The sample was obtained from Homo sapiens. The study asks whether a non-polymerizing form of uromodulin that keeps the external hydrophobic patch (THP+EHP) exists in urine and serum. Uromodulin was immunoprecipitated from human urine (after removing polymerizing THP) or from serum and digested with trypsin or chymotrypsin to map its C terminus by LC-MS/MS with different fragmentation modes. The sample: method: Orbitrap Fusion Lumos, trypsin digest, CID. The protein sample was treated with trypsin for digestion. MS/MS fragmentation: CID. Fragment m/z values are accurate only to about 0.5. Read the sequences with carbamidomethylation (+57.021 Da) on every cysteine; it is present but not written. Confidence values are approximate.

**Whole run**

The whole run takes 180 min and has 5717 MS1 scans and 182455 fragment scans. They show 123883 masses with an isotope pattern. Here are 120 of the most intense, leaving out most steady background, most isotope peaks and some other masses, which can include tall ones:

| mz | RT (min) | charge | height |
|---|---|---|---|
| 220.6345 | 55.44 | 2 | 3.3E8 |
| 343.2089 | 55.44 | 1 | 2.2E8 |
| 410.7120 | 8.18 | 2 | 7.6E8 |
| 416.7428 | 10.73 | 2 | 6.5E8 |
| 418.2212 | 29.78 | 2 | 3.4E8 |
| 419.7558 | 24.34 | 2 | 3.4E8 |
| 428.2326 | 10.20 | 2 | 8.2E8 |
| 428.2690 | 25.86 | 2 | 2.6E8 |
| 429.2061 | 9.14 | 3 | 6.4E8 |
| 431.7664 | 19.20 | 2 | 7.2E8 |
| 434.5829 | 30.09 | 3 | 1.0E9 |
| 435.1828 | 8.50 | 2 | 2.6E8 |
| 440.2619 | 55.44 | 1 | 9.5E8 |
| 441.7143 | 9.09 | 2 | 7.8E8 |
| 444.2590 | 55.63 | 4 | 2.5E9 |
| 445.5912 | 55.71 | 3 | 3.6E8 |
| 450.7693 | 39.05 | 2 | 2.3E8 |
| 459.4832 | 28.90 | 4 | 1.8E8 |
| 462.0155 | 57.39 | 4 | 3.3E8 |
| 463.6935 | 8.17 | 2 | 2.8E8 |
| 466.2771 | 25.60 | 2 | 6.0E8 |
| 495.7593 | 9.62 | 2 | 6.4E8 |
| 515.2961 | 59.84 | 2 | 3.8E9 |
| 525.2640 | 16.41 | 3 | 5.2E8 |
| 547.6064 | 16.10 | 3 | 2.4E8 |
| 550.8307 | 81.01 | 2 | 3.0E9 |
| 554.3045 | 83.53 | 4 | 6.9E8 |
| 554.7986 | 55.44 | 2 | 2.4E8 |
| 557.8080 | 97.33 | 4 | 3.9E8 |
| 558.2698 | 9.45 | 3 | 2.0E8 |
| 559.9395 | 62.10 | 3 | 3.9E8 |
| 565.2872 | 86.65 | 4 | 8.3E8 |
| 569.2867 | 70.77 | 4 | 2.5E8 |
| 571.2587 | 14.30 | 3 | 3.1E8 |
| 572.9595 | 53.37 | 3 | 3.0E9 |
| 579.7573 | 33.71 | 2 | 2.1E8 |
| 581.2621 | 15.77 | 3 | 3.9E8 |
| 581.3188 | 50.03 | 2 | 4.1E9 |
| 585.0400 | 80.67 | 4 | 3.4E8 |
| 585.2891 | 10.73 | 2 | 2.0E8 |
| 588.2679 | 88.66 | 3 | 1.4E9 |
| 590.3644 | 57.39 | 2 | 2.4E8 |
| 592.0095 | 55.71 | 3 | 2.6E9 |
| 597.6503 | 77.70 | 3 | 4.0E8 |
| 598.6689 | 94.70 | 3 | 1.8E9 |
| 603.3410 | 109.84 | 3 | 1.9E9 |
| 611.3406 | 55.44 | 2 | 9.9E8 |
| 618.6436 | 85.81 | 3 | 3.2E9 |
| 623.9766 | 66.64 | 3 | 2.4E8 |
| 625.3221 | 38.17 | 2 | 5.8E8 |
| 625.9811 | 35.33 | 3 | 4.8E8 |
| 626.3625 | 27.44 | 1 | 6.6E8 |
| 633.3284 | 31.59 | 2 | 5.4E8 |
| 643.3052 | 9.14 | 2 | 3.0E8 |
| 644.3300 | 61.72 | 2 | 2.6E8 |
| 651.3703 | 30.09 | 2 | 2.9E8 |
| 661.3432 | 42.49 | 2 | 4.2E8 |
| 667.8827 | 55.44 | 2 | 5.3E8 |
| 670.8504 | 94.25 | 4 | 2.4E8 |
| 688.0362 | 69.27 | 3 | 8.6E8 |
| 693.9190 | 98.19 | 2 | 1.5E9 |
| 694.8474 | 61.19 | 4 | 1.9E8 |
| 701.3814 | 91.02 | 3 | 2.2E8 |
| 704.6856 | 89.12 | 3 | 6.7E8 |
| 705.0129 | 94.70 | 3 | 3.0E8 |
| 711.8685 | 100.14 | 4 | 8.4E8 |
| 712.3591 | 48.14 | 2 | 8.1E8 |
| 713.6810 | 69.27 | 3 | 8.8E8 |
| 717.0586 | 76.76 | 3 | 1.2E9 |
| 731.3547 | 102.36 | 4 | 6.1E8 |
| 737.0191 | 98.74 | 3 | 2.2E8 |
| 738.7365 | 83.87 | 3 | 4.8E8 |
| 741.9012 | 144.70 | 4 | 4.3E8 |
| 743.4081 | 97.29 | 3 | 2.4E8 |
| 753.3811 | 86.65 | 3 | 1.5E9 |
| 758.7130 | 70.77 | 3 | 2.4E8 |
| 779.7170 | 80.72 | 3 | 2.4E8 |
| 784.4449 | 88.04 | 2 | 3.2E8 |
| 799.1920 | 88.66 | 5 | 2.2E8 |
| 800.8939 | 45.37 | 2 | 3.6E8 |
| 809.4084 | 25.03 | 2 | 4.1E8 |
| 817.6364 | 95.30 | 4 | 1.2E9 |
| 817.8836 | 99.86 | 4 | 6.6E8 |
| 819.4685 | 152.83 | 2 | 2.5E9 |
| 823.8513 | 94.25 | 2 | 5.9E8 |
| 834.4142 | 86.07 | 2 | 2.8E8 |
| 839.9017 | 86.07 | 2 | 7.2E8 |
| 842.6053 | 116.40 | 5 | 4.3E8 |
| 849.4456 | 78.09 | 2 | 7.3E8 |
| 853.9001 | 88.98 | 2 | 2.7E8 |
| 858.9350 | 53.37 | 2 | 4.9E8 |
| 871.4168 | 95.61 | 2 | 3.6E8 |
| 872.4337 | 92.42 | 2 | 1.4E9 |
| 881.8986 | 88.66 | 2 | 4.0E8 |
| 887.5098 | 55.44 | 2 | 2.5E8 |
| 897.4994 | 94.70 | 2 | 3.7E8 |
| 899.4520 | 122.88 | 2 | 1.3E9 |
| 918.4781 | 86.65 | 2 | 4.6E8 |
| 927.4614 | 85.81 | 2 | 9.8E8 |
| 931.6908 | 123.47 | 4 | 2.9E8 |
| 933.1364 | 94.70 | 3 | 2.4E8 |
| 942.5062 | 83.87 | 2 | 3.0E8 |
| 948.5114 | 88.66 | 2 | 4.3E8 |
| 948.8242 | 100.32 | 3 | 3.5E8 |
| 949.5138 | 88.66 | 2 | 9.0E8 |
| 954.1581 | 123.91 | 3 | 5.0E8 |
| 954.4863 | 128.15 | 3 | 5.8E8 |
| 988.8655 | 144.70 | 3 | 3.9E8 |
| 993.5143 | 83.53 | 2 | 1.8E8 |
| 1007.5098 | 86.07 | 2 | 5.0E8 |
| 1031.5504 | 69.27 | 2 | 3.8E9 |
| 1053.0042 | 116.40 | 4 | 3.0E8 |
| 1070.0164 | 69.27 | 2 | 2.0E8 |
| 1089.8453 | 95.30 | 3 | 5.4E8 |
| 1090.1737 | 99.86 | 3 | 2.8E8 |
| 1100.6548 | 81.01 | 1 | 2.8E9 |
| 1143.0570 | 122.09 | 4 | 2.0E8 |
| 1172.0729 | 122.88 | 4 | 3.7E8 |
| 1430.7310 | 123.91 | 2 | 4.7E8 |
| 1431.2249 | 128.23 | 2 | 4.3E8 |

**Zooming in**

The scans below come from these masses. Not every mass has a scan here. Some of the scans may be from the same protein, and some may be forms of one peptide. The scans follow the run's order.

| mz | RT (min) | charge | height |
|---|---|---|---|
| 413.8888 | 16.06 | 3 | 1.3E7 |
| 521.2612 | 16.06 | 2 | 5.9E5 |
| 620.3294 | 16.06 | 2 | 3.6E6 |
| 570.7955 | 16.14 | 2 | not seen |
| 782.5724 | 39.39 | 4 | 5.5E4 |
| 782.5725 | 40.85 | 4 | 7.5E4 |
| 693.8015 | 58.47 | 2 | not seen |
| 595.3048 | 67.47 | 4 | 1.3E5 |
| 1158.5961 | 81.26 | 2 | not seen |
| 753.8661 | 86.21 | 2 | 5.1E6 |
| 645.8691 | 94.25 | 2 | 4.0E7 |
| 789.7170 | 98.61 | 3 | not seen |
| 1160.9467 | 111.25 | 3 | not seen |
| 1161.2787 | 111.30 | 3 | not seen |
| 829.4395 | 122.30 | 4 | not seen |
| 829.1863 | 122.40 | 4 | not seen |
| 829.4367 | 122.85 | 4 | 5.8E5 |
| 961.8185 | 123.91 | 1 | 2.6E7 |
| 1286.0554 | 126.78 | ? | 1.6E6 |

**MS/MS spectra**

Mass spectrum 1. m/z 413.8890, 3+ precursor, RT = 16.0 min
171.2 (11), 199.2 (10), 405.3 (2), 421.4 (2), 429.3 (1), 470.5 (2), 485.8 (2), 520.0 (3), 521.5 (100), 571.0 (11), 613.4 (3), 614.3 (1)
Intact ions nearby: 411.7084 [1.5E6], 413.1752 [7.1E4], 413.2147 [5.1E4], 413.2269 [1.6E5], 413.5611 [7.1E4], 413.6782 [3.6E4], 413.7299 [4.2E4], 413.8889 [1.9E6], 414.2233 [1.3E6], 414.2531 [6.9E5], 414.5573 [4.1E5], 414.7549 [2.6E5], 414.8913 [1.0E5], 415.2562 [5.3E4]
Assigned peaks:
521.5: y9++
571.0: y10++ +V
199.2: b2 +VV
171.2: a2 or y3++
Shortlist:
  VVAEVQICHGK, probability 99%
Source protein: IgGFc-binding protein (FCGBP, Q9Y6R7)

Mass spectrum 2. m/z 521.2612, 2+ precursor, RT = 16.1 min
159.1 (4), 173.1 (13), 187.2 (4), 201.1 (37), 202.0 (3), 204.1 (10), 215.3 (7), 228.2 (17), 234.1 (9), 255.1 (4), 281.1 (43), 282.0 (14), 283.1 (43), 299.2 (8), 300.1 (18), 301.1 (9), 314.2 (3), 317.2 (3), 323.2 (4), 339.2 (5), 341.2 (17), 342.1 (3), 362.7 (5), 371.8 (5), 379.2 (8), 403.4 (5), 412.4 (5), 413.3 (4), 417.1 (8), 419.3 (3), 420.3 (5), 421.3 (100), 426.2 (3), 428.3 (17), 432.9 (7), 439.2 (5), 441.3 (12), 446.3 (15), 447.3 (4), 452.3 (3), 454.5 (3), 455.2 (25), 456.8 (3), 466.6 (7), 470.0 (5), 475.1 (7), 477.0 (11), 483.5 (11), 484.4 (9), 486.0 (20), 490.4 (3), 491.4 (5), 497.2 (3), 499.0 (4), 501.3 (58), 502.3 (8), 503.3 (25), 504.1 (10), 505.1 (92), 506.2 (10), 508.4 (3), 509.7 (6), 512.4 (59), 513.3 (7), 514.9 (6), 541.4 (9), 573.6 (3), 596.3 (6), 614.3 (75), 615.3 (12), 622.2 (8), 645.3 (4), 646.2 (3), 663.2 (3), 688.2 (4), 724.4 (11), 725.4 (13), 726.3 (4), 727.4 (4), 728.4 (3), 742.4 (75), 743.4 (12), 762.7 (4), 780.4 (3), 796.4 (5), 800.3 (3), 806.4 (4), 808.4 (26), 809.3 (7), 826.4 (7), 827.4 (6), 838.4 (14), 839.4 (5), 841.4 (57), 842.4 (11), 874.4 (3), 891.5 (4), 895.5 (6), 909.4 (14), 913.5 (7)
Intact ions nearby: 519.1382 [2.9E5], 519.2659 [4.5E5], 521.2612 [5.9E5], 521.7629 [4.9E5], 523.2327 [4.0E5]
Assigned peaks:
204.1: y2 +GK
341.2: y3 +H
501.3: y4 +C
614.3: y5 +I
742.4: y6 +Q
841.4: y7 +V
421.3: y7++
486.0: y8++ +E
201.1: b2 +AE
300.1: b3 +V
428.3: b4 +Q
541.4: b5 +I
838.4: b7 +CH
895.5: b8 +G
323.2: y3-H2O
725.4: y6-NH3
173.1: a2
512.4: p-H2O++
502.3: y4 13C
615.3: y5 13C
726.3: y6-NH3 13C
743.4: y6 13C
839.4: b7 13C
842.4: y7 13C
Shortlist:
  AEVQICHGK, probability 99%
Source protein: IgGFc-binding protein (FCGBP, Q9Y6R7)

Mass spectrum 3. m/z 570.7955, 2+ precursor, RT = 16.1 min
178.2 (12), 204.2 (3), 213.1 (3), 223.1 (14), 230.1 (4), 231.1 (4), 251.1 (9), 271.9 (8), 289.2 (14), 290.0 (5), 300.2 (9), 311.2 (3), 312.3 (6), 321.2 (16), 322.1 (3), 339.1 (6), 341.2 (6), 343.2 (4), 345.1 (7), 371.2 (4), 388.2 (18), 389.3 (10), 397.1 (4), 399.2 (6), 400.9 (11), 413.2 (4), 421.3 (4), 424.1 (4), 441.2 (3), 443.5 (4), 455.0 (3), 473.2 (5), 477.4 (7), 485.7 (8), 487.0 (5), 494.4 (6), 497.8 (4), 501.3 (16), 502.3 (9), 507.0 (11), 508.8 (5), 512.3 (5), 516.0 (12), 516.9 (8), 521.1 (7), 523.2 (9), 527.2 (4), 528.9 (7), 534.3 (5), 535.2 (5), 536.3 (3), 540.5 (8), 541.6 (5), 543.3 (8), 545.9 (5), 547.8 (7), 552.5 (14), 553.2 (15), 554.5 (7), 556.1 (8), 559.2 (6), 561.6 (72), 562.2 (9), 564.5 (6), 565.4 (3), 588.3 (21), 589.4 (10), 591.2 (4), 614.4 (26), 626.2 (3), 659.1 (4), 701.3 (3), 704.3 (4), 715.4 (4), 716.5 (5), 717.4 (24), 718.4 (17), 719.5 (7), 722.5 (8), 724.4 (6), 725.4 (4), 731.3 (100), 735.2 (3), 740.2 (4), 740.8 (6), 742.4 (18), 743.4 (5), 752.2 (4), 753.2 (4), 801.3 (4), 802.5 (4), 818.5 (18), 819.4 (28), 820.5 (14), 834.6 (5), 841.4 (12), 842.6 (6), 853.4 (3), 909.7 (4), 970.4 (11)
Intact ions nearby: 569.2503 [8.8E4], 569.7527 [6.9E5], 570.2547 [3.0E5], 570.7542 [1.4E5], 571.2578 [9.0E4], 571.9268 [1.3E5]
Relative to scan 2, this peptide measures about 99.07 Da heavier. Recurring here: scan 2's y2, y3, y4, y5, y6 and y7. Shifted by that mass: scan 2's b2 to 300.2 (b3 here), b3 to 399.2 (b4 here), b4 to 527.2 (b5 here).
Assigned peaks:
204.2: y2 +GK
341.2: y3 +H
501.3: y4 +C
614.4: y5 +I
742.4: y6 +Q
841.4: y7 +V
970.4: y8 +E
300.2: b3 +VAE
399.2: b4 +V
527.2: b5 +Q
371.2: a4
561.6: p-H2O++
743.4: y6 13C
Shortlist:
  VAEVQICHGK, probability 99%
Source protein: IgGFc-binding protein (FCGBP, Q9Y6R7)

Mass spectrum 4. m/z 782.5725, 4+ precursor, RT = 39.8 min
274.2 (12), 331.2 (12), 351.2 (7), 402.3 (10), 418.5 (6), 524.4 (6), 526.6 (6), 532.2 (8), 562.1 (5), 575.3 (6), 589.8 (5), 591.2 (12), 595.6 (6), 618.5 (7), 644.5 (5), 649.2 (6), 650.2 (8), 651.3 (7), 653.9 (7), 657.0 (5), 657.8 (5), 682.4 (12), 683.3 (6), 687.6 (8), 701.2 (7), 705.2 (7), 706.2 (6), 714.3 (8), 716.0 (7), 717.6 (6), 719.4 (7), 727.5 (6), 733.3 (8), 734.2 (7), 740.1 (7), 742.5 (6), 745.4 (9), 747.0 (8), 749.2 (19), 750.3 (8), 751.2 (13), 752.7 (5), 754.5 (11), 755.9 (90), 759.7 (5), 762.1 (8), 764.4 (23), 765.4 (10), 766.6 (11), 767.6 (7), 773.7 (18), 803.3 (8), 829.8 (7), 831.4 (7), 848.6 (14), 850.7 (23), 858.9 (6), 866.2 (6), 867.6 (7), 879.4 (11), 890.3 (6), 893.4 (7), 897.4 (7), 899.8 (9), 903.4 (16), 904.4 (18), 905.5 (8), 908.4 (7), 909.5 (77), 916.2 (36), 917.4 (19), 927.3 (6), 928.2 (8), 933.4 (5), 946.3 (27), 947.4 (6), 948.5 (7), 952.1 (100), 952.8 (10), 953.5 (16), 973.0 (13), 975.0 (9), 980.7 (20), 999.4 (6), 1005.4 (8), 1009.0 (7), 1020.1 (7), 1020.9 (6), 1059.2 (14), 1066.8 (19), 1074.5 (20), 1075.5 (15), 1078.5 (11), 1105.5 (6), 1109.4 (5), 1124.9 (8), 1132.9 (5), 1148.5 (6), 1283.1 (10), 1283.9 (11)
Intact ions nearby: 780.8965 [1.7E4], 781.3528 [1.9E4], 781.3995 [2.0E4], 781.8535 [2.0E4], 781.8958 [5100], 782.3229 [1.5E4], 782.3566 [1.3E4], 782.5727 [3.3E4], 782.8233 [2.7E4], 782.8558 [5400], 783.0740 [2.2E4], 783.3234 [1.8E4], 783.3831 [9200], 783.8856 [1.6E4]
Assigned peaks:
591.2: y5
719.4: y6 +K
848.6: y7 +E
866.2: y14++
916.2: y15++ +T
980.7: y16++ +Q
1066.8: y18++ +GD
1283.1: y22++
909.5: y23+++ +C
952.1: y25+++ +GA
1005.4: y26+++ +C
274.2: b2 +LC
331.2: b3 +G
402.3: b4 +A
733.3: b7 +CGN
755.9: b14++
975.0: b17++ +DWH
747.0: b14-H2O++
Shortlist:
  LCGACGNFDGDQTNDWHDSQEKPAM[+15.9949]EK isolated at M+1, probability 85%
  something else, probability 15%
Source protein: IgGFc-binding protein (FCGBP, Q9Y6R7)

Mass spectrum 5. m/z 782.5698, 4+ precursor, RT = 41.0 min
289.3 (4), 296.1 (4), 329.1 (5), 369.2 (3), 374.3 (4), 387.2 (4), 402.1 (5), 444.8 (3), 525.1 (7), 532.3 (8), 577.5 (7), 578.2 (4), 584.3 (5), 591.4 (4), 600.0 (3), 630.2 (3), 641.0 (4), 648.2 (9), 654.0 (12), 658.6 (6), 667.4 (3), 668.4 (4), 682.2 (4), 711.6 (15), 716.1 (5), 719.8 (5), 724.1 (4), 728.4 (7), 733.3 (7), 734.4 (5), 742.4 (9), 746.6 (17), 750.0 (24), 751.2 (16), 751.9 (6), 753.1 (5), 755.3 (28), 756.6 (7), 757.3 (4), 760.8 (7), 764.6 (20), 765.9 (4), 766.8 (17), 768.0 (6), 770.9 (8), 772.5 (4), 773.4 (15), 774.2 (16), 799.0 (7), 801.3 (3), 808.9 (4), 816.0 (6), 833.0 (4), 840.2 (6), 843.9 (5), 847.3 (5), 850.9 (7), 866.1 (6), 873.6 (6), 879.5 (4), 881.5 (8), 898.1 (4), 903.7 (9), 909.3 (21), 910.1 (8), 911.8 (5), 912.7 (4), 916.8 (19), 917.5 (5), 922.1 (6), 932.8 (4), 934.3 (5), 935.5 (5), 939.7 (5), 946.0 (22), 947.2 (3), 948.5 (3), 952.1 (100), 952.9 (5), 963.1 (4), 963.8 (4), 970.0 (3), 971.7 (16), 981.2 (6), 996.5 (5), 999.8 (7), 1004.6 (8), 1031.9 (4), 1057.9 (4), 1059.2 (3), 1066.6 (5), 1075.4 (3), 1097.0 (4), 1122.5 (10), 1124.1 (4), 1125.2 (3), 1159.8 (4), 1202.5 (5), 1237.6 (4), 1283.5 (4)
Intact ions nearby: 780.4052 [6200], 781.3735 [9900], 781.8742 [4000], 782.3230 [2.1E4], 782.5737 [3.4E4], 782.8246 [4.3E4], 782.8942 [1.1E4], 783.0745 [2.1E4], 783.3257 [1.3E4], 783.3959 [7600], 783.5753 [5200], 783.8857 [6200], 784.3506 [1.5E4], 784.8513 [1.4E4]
Assigned peaks:
591.4: y5
532.3: y9++
916.8: y15++
750.0: y19+++
909.3: y23+++
952.1: y25+++ +GA
402.1: b4
733.3: b7 +CGN
903.7: y23-H2O+++ or y23-NH3+++
Shortlist:
  LCGACGNFDGDQTN[+0.9840]DWHDSQEKPAM[+15.9949]EK, probability 40%
  LCGACGN[+0.9840]FDGDQTNDWHDSQEKPAM[+15.9949]EK, probability 30%
  LCGACGNFDGDQTNDWHDSQEKPAM[+15.9949]EK isolated at M+1, probability 20%
Source protein: IgGFc-binding protein (FCGBP, Q9Y6R7)

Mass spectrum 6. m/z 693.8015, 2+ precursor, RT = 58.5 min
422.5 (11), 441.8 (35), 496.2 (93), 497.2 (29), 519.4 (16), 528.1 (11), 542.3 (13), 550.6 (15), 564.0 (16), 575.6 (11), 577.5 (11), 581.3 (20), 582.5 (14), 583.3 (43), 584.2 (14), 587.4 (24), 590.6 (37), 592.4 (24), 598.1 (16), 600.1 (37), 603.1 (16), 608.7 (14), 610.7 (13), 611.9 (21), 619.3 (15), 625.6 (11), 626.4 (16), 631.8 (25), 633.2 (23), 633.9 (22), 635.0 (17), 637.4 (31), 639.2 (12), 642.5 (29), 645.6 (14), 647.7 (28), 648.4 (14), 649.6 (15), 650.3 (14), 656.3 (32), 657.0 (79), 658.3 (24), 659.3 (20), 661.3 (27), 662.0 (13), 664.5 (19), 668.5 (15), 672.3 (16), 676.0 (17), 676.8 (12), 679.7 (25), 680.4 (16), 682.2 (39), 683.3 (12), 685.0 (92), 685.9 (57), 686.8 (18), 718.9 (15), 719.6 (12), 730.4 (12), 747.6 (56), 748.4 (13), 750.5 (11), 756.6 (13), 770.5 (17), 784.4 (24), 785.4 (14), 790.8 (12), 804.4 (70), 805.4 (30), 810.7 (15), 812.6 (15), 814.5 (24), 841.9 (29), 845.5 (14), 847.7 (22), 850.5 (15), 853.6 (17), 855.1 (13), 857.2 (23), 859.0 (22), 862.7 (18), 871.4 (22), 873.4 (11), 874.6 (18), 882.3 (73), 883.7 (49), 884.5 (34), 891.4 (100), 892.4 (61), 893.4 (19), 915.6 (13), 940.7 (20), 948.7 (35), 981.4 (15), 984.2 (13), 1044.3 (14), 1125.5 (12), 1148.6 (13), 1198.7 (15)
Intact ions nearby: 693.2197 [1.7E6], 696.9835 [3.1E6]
Assigned peaks:
496.2: y4
583.3: y5 +S
730.4: y6 +F
542.3: b4
804.4: b6 +DF
891.4: b7 +S
1148.6: b9 +PC
656.3: b10++ +Y
873.4: b7-H2O
685.0: p-H2O++
497.2: y4 13C
584.2: y5 13C
805.4: b6 13C
892.4: b7 13C
Shortlist:
  WRAQDFSPCYG, probability 99%
Source protein: IgGFc-binding protein (FCGBP, Q9Y6R7)

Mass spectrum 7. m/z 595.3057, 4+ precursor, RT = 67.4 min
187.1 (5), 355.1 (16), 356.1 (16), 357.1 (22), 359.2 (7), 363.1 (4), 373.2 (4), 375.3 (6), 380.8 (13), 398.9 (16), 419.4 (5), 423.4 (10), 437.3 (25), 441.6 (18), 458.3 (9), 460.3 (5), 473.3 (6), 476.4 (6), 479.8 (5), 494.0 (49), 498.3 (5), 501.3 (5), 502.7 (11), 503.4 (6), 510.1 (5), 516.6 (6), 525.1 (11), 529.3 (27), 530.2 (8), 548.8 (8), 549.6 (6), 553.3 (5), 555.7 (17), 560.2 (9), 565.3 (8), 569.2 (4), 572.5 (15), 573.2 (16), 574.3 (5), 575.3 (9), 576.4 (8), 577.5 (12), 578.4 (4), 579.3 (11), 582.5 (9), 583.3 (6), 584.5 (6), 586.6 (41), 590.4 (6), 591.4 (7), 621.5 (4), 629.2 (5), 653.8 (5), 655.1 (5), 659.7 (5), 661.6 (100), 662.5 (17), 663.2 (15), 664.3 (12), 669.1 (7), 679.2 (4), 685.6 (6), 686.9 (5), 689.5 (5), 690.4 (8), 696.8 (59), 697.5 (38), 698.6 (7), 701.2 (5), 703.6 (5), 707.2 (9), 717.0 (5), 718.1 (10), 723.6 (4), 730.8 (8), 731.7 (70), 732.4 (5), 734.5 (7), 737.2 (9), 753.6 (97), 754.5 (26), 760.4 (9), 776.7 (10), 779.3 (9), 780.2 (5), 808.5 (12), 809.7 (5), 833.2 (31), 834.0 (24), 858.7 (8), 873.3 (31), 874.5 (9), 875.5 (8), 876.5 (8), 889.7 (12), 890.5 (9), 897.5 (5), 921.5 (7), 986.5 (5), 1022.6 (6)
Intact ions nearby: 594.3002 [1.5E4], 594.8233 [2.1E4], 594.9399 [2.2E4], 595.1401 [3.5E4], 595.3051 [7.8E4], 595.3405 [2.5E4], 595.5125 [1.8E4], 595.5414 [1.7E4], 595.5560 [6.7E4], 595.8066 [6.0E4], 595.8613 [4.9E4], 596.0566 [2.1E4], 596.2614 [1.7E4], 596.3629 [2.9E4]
Assigned peaks:
661.6: y12++
696.8: y13++ +A
753.6: y14++ +L
858.7: y16++ +PL
707.2: y19+++ +QDC
663.2: b5
873.3: b7 +PL
986.5: b8 +L
494.0: b8++
441.6: y12+++ or y8++
760.4: b6 or y20+++
874.5: b7 13C
Shortlist:
  VCQDCPLLAPLN[+0.9840]DTRVVHAAK, probability 55%
  something else, probability 45%
Source protein: Alpha-2-HS-glycoprotein (AHSG, P02765), if the peptide is right

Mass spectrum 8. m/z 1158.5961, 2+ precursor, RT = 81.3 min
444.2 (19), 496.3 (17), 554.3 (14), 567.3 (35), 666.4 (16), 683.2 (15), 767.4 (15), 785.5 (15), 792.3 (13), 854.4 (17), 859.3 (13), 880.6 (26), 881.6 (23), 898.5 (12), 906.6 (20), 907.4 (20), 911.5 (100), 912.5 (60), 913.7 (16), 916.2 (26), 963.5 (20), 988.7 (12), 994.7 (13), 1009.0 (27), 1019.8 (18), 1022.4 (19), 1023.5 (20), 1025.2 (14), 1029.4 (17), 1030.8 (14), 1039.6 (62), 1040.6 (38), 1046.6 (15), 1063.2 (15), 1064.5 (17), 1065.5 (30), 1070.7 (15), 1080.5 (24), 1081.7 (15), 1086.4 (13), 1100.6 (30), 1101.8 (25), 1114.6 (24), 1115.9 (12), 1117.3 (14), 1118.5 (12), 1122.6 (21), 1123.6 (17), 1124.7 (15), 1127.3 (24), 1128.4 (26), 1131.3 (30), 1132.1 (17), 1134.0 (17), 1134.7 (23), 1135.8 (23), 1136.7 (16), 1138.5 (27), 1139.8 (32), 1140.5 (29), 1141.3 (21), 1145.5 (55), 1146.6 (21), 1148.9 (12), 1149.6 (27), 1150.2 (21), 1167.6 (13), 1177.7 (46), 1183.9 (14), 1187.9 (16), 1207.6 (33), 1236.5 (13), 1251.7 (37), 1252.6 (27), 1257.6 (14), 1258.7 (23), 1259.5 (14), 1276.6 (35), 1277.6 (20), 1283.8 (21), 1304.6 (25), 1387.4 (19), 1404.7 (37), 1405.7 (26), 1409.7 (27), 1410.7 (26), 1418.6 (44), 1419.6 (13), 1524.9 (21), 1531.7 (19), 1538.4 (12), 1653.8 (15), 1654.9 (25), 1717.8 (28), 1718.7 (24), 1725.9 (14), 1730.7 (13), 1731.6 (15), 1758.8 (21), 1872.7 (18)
Assigned peaks:
496.3: y4
567.3: y5 +A
666.4: y6 +V
767.4: y7 +T
854.4: y8 +S
911.5: y9 +G
1039.6: y10 +Q
1251.7: y12 +VL
1409.7: y14 +GT
1524.9: y15 +N[+0.9840]
1653.8: y16 +E
963.5: b9
1064.5: b10 +T
1276.6: b12 +VL
1404.7: b13 +Q
1145.5: b11-H2O
1258.7: b12-H2O
1148.9: p-H2O++
912.5: y9 13C
1040.6: y10 13C
1146.6: b11-H2O 13C
1252.6: y12 13C
1259.5: b12-H2O 13C
1277.6: b12 13C
1405.7: b13 13C
1410.7: y14 13C
Shortlist:
  VTQVYAEN[+0.9840]GTVLQGSTVASVYK isolated at M+1, probability 85%
  something else, probability 15%
Source protein: Serum paraoxonase/arylesterase 1 (PON1, P27169)

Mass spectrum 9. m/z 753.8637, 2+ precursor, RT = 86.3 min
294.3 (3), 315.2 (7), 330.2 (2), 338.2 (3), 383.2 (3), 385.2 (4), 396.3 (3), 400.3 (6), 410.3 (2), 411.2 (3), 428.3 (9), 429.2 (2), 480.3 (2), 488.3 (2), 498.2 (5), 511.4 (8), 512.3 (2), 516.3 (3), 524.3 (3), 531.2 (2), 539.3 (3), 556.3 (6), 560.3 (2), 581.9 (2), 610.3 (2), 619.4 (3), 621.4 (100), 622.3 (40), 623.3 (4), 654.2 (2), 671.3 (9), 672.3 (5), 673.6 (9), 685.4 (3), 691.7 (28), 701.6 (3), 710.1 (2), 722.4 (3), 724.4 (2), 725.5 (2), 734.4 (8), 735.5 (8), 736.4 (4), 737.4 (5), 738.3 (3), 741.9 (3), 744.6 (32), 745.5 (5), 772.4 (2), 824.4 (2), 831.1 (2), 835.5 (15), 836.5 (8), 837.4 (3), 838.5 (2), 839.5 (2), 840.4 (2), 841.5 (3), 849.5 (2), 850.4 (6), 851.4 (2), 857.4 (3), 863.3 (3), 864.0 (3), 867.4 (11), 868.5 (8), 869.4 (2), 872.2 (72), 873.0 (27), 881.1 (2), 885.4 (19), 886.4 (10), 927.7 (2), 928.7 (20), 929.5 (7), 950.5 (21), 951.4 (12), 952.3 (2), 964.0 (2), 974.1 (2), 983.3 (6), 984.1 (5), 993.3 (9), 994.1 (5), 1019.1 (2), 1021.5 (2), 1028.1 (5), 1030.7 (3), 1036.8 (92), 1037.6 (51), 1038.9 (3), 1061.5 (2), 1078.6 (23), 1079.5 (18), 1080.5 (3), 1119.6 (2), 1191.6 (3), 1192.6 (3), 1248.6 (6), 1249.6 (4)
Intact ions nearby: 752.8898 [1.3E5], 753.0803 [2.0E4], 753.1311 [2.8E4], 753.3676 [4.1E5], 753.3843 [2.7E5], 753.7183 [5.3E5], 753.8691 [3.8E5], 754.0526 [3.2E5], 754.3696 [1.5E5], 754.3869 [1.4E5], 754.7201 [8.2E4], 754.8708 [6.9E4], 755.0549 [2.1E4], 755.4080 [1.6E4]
Assigned peaks:
338.2: y2 +YR
524.3: y3 +W
621.4: y4 +P
734.4: y5 +I
835.5: y6 +T
950.5: y7 +N[+0.9840]
1078.6: y8 +Q
1191.6: y9 +L
1248.6: y10 +G
673.6: y11++ +P
315.2: b3 +CPG
428.3: b4 +L
556.3: b5 +Q
671.3: b6 +N[+0.9840]
772.4: b7 +T
885.4: b8 +I
539.3: b5-NH3
654.2: b6-NH3
867.4: b8-H2O
400.3: a4
857.4: a8
744.6: p-H2O++
429.2: b4 13C
622.3: y4 13C
672.3: b6 13C
836.5: y6 13C
886.4: b8 13C
951.4: y7 13C
1079.5: y8 13C
1249.6: y10 13C
Shortlist:
  CPGLQN[+0.9840]TIPWYR isolated at M+1, probability 90%
Source protein: IgGFc-binding protein (FCGBP, Q9Y6R7)

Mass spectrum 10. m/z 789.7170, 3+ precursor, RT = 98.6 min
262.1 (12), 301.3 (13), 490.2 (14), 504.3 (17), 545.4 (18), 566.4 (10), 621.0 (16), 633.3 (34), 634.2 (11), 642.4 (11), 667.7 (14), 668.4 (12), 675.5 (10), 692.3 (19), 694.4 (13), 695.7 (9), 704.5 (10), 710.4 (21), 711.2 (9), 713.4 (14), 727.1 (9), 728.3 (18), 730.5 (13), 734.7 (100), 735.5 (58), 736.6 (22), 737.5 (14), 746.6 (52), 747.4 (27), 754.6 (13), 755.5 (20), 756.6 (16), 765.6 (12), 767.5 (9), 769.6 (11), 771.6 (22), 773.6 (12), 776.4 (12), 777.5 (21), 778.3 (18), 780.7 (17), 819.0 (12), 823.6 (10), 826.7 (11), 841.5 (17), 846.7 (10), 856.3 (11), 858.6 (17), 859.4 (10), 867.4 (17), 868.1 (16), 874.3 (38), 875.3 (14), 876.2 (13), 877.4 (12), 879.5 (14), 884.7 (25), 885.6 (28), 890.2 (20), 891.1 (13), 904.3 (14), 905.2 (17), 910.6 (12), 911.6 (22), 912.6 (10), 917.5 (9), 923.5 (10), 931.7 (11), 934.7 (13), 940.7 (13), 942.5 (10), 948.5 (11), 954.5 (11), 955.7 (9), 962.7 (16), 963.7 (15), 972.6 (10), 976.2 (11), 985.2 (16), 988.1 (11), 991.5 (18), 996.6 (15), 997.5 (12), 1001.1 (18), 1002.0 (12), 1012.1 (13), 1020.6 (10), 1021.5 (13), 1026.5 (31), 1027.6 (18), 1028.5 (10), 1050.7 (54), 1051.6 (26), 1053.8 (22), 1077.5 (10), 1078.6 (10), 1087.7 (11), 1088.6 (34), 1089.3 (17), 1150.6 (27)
Assigned peaks:
262.1: y2 +SR
504.3: y4 +EI
633.3: y5 +E
746.6: y6 +L
874.3: y7 +Q
1021.5: y8 +F
819.0: y14++
911.6: y16++ +NA
985.2: y17++ +F
1020.6: y18++ +A
545.4: b6
730.5: b8 +NA
972.6: b10 +QN
996.6: b19++
954.5: b10-H2O
858.6: b9 or b17-H2O++
634.2: y5 13C
747.4: y6 13C
875.3: y7 13C
Shortlist:
  AALAAFNAQNN[+0.9840]GSNFQLEEISR isolated at M+1, probability 70%
  AALAAFNAQNN[+0.9840]GSN[+0.9840]FQLEEISR, probability 5%
  AALAAFNAQNNGSN[+0.9840]FQLEEISR isolated at M+1, probability 5%
  something else, probability 20%
Source protein: Alpha-2-HS-glycoprotein (AHSG, P02765)

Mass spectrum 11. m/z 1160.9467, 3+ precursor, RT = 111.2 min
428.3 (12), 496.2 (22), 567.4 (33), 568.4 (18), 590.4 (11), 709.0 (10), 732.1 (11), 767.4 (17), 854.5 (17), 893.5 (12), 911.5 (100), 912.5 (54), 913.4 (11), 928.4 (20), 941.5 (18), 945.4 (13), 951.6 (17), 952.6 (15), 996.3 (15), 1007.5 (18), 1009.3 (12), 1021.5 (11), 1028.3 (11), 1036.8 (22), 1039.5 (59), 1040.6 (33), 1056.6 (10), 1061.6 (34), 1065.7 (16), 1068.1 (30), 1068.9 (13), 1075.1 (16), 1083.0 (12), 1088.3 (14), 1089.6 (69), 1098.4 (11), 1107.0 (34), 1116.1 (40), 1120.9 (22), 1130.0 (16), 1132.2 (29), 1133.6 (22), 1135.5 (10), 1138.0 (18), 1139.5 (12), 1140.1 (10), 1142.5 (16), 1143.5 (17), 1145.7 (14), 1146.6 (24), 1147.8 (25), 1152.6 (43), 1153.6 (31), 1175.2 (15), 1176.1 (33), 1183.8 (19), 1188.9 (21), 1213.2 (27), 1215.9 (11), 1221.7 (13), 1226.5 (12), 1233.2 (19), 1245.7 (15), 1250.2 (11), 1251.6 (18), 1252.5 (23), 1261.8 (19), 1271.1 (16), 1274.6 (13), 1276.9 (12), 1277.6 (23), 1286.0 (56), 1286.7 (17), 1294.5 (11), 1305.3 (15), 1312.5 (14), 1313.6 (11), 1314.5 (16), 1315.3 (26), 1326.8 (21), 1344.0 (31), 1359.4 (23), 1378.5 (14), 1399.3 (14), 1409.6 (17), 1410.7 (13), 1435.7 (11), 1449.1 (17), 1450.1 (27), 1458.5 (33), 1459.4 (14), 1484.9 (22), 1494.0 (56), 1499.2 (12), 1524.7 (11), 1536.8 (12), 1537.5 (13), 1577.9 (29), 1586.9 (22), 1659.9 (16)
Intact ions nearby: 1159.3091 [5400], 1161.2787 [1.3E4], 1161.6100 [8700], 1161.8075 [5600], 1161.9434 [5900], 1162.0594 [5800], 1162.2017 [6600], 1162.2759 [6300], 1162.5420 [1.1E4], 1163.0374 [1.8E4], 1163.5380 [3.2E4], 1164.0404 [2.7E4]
Assigned peaks:
496.2: y4
567.4: y5 +A
767.4: y7 +TV
854.5: y8 +S
911.5: y9 +G
1039.5: y10 +Q
1152.6: y11 +L
1251.6: y12 +V
1409.6: y14 +GT
1524.7: y15 +N[+0.9840]
941.5: b8
1221.7: b22++
1286.0: b23++ +Q
1314.5: b24++ +G
1536.8: b29++
893.5: y9-H2O
1021.5: b9-NH3 or y10-H2O
912.5: y9 13C
1040.6: y10 13C
1153.6: y11 13C
1410.7: y14 13C
Shortlist:
  IQNILTEEPKVTQVYAEN[+0.9840]GTVLQGSTVASVYK, probability 75%
  something else, probability 25%
Source protein: Serum paraoxonase/arylesterase 1 (PON1, P27169), if the peptide is right

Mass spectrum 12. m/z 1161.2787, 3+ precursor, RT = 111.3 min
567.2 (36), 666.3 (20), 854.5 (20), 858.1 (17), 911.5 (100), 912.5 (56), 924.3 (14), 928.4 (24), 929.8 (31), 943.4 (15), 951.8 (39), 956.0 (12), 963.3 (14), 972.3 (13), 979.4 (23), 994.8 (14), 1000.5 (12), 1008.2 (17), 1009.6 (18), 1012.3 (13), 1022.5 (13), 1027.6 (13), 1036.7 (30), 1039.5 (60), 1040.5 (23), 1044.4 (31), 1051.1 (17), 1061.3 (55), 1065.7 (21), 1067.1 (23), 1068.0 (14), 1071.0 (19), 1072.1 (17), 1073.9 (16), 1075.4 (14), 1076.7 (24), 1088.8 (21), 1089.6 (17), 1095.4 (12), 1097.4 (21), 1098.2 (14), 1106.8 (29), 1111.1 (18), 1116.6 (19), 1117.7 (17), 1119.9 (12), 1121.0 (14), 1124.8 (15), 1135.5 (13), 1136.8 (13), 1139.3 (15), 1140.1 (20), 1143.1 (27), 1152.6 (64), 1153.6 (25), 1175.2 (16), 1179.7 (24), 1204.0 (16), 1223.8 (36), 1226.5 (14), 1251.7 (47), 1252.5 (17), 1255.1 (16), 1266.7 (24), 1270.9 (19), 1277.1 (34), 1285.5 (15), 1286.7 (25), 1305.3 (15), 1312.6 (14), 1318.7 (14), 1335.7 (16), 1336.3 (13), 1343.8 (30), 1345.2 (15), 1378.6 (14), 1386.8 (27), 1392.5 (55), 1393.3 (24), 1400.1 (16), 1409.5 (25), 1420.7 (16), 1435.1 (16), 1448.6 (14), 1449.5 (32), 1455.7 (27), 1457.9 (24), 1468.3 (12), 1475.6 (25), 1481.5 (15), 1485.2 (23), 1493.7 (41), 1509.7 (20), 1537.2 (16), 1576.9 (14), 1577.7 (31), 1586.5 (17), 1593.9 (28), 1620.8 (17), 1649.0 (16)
Assigned peaks:
567.2: y5
666.3: y6 +V
854.5: y8 +ST
911.5: y9 +G
1039.5: y10 +Q
1152.6: y11 +L
1251.7: y12 +V
1270.9: y24++
1620.8: y30++
1593.9: b14
1036.7: b18++
1457.9: b27++
1493.7: b28++ +A
1586.5: b30++ +SV
1022.5: y10-NH3
1576.9: b14-NH3
912.5: y9 13C
1040.5: y10 13C
1153.6: y11 13C
1252.5: y12 13C
Shortlist:
  IQNILTEEPKVTQVYAEN[+0.9840]GTVLQGSTVASVYK isolated at M+1, probability 75%
  something else, probability 25%
Source protein: Serum paraoxonase/arylesterase 1 (PON1, P27169), if the peptide is right

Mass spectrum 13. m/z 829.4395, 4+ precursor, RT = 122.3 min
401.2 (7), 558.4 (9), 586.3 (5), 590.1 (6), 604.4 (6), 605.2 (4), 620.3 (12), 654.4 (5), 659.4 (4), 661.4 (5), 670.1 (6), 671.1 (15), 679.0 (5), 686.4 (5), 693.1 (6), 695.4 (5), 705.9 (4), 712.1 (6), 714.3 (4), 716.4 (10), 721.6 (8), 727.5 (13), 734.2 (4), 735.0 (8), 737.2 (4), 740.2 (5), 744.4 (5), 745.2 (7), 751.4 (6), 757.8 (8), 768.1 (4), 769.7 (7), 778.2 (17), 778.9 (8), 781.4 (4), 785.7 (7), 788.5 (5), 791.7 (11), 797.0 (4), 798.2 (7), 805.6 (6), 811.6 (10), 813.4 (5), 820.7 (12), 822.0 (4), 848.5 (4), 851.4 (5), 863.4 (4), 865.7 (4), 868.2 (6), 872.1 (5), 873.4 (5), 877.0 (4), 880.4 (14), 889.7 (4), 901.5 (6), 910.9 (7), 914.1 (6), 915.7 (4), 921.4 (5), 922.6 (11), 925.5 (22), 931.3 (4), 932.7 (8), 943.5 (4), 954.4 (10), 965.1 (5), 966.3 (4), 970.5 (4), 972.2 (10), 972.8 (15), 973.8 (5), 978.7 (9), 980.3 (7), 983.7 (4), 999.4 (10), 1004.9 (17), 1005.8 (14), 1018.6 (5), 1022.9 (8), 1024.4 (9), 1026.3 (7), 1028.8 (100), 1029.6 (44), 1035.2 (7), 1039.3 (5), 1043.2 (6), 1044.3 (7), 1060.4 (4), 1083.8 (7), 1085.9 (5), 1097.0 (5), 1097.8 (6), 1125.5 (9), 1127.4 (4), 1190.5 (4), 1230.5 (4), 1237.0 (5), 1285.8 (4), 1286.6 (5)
Assigned peaks:
558.4: y5
744.4: y6 +W
620.3: y11++
671.1: y12++ +T
778.2: y14++ +TL
972.2: y26+++
1004.9: y27+++ +V
401.2: b4
586.3: b6 +GQ
880.4: b16++
727.5: y13++ or y6-NH3
1028.8: y9 or y28+++
Shortlist:
  TEAVGQVHIFFQDGMVTLTPNKGVWVNGLR isolated at M+1, probability 95%
Source protein: IgGFc-binding protein (FCGBP, Q9Y6R7)

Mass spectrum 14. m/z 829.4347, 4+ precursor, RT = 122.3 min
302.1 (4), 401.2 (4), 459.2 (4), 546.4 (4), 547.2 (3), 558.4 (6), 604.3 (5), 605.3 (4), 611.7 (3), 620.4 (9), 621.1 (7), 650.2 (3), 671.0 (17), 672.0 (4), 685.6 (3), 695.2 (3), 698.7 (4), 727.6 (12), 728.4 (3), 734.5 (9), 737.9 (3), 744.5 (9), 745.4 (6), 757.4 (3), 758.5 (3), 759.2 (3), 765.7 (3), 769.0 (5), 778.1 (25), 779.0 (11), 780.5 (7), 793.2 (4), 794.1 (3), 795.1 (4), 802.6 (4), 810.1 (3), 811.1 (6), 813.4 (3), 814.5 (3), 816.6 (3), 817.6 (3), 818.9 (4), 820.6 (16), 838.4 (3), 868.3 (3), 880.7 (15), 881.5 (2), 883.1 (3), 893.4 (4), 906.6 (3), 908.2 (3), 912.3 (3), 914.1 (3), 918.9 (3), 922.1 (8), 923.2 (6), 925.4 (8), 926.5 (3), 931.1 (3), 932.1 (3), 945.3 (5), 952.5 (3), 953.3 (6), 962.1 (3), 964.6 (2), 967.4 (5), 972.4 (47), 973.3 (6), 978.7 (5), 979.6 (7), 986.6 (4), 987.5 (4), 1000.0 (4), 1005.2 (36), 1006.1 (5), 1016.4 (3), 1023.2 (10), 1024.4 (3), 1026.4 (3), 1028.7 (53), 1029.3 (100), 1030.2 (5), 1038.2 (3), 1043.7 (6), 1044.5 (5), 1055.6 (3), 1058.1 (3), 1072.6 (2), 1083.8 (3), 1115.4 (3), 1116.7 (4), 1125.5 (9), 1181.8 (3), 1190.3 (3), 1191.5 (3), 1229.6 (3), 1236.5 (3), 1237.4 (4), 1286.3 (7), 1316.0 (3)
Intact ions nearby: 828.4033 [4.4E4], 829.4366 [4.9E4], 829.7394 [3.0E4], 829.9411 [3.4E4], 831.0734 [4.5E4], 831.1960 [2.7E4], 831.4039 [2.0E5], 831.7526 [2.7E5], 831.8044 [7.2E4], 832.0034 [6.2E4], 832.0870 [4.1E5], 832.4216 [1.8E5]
Assigned peaks:
459.2: y4
558.4: y5 +V
744.5: y6 +W
1028.7: y9 +KGV
620.4: y11++ +PN
671.0: y12++ +T
778.1: y14++ +TL
1005.2: y27+++
302.1: b3 +TEA
401.2: b4 +V
1229.6: b11
880.7: b16++
1125.5: y10-NH3
727.6: y13++ or y6-NH3
Shortlist:
  TEAVGQVHIFFQDGMVTLTPNKGVWVNGLR isolated at M+1, probability 45%
  TEAVGQVHIFFQDGMVTLTPN[+0.9840]KGVWVNGLR, probability 30%
  something else, probability 25%
Source protein: IgGFc-binding protein (FCGBP, Q9Y6R7), if the peptide is right

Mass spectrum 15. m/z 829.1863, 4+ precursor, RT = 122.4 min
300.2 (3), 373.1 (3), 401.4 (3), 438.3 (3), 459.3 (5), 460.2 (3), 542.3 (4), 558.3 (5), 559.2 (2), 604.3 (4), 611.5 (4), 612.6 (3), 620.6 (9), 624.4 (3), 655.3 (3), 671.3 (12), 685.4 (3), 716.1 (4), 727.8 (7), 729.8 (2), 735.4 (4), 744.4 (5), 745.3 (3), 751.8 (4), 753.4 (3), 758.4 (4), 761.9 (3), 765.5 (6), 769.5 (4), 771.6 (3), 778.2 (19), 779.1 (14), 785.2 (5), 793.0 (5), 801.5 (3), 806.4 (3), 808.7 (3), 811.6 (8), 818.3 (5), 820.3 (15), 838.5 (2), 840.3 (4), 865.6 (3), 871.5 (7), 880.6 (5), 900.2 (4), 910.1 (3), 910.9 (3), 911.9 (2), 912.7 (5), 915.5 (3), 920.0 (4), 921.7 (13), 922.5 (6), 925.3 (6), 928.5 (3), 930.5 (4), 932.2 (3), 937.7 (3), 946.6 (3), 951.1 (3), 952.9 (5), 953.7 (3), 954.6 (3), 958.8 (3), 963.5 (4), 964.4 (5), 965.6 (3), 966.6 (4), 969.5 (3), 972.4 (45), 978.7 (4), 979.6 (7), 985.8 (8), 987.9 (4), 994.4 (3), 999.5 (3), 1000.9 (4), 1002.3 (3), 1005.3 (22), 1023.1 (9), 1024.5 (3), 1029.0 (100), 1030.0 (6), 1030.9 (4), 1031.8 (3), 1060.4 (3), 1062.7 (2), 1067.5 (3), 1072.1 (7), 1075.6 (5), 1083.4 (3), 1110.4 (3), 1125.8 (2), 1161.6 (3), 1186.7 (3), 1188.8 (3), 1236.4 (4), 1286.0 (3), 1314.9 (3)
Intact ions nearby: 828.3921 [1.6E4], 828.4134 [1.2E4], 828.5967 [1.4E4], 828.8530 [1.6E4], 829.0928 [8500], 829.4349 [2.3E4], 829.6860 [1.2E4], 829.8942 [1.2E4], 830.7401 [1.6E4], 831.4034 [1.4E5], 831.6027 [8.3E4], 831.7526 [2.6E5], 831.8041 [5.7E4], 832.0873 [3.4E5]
Assigned peaks:
459.3: y4
744.4: y6 +WV
620.6: y11++
671.3: y12++ +T
778.2: y14++ +TL
921.7: y17++ +GMV
1005.3: y27+++
685.4: b7
745.3: y6 13C
Shortlist:
  TEAVGQVHIFFQDGMVTLTPNKGVWVNGLR, probability 99%
Source protein: IgGFc-binding protein (FCGBP, Q9Y6R7)

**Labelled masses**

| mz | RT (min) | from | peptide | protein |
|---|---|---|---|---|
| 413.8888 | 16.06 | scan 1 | VVAEVQICHGK | FCGBP |
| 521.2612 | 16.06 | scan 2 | AEVQICHGK | FCGBP |
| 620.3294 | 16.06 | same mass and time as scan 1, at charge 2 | VVAEVQICHGK | FCGBP |
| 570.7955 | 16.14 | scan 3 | VAEVQICHGK | FCGBP |
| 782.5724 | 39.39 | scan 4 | LCGACGNFDGDQTNDWHDSQEKPAM[+15.9949]EK isolated at M+1 | FCGBP |
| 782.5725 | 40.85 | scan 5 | LCGACGNFDGDQTN[+0.9840]DWHDSQEKPAM[+15.9949]EK (modification uncertain) | FCGBP |
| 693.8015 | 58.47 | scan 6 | WRAQDFSPCYG | FCGBP |
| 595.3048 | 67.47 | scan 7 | VCQDCPLLAPLN[+0.9840]DTRVVHAAK (uncertain) | AHSG, if the peptide is right |
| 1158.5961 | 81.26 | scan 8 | VTQVYAEN[+0.9840]GTVLQGSTVASVYK isolated at M+1 | PON1 |
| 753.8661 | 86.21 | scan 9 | CPGLQN[+0.9840]TIPWYR isolated at M+1 | FCGBP |
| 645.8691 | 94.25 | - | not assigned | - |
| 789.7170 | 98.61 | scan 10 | AALAAFNAQNN[+0.9840]GSNFQLEEISR isolated at M+1 (uncertain) | AHSG |
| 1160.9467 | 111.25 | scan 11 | IQNILTEEPKVTQVYAEN[+0.9840]GTVLQGSTVASVYK (uncertain) | PON1, if the peptide is right |
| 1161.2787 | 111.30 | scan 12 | IQNILTEEPKVTQVYAEN[+0.9840]GTVLQGSTVASVYK isolated at M+1 (uncertain) | PON1, if the peptide is right |
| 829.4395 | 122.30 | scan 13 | TEAVGQVHIFFQDGMVTLTPNKGVWVNGLR isolated at M+1 | FCGBP |
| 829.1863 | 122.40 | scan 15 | TEAVGQVHIFFQDGMVTLTPNKGVWVNGLR | FCGBP |
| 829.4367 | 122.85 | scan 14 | TEAVGQVHIFFQDGMVTLTPNKGVWVNGLR isolated at M+1 (only a guess) | FCGBP, if the peptide is right |
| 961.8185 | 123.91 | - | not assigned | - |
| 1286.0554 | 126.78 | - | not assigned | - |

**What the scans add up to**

- Scans 1, 2, 3, 4, 5, 6, 9, 13 and 15: 7 peptides of IgGFc-binding protein (FCGBP, Q9Y6R7). These scans cover residues 5265-5317 and 5368-5405 of its 5405 residues. Scan 14 may belong here too.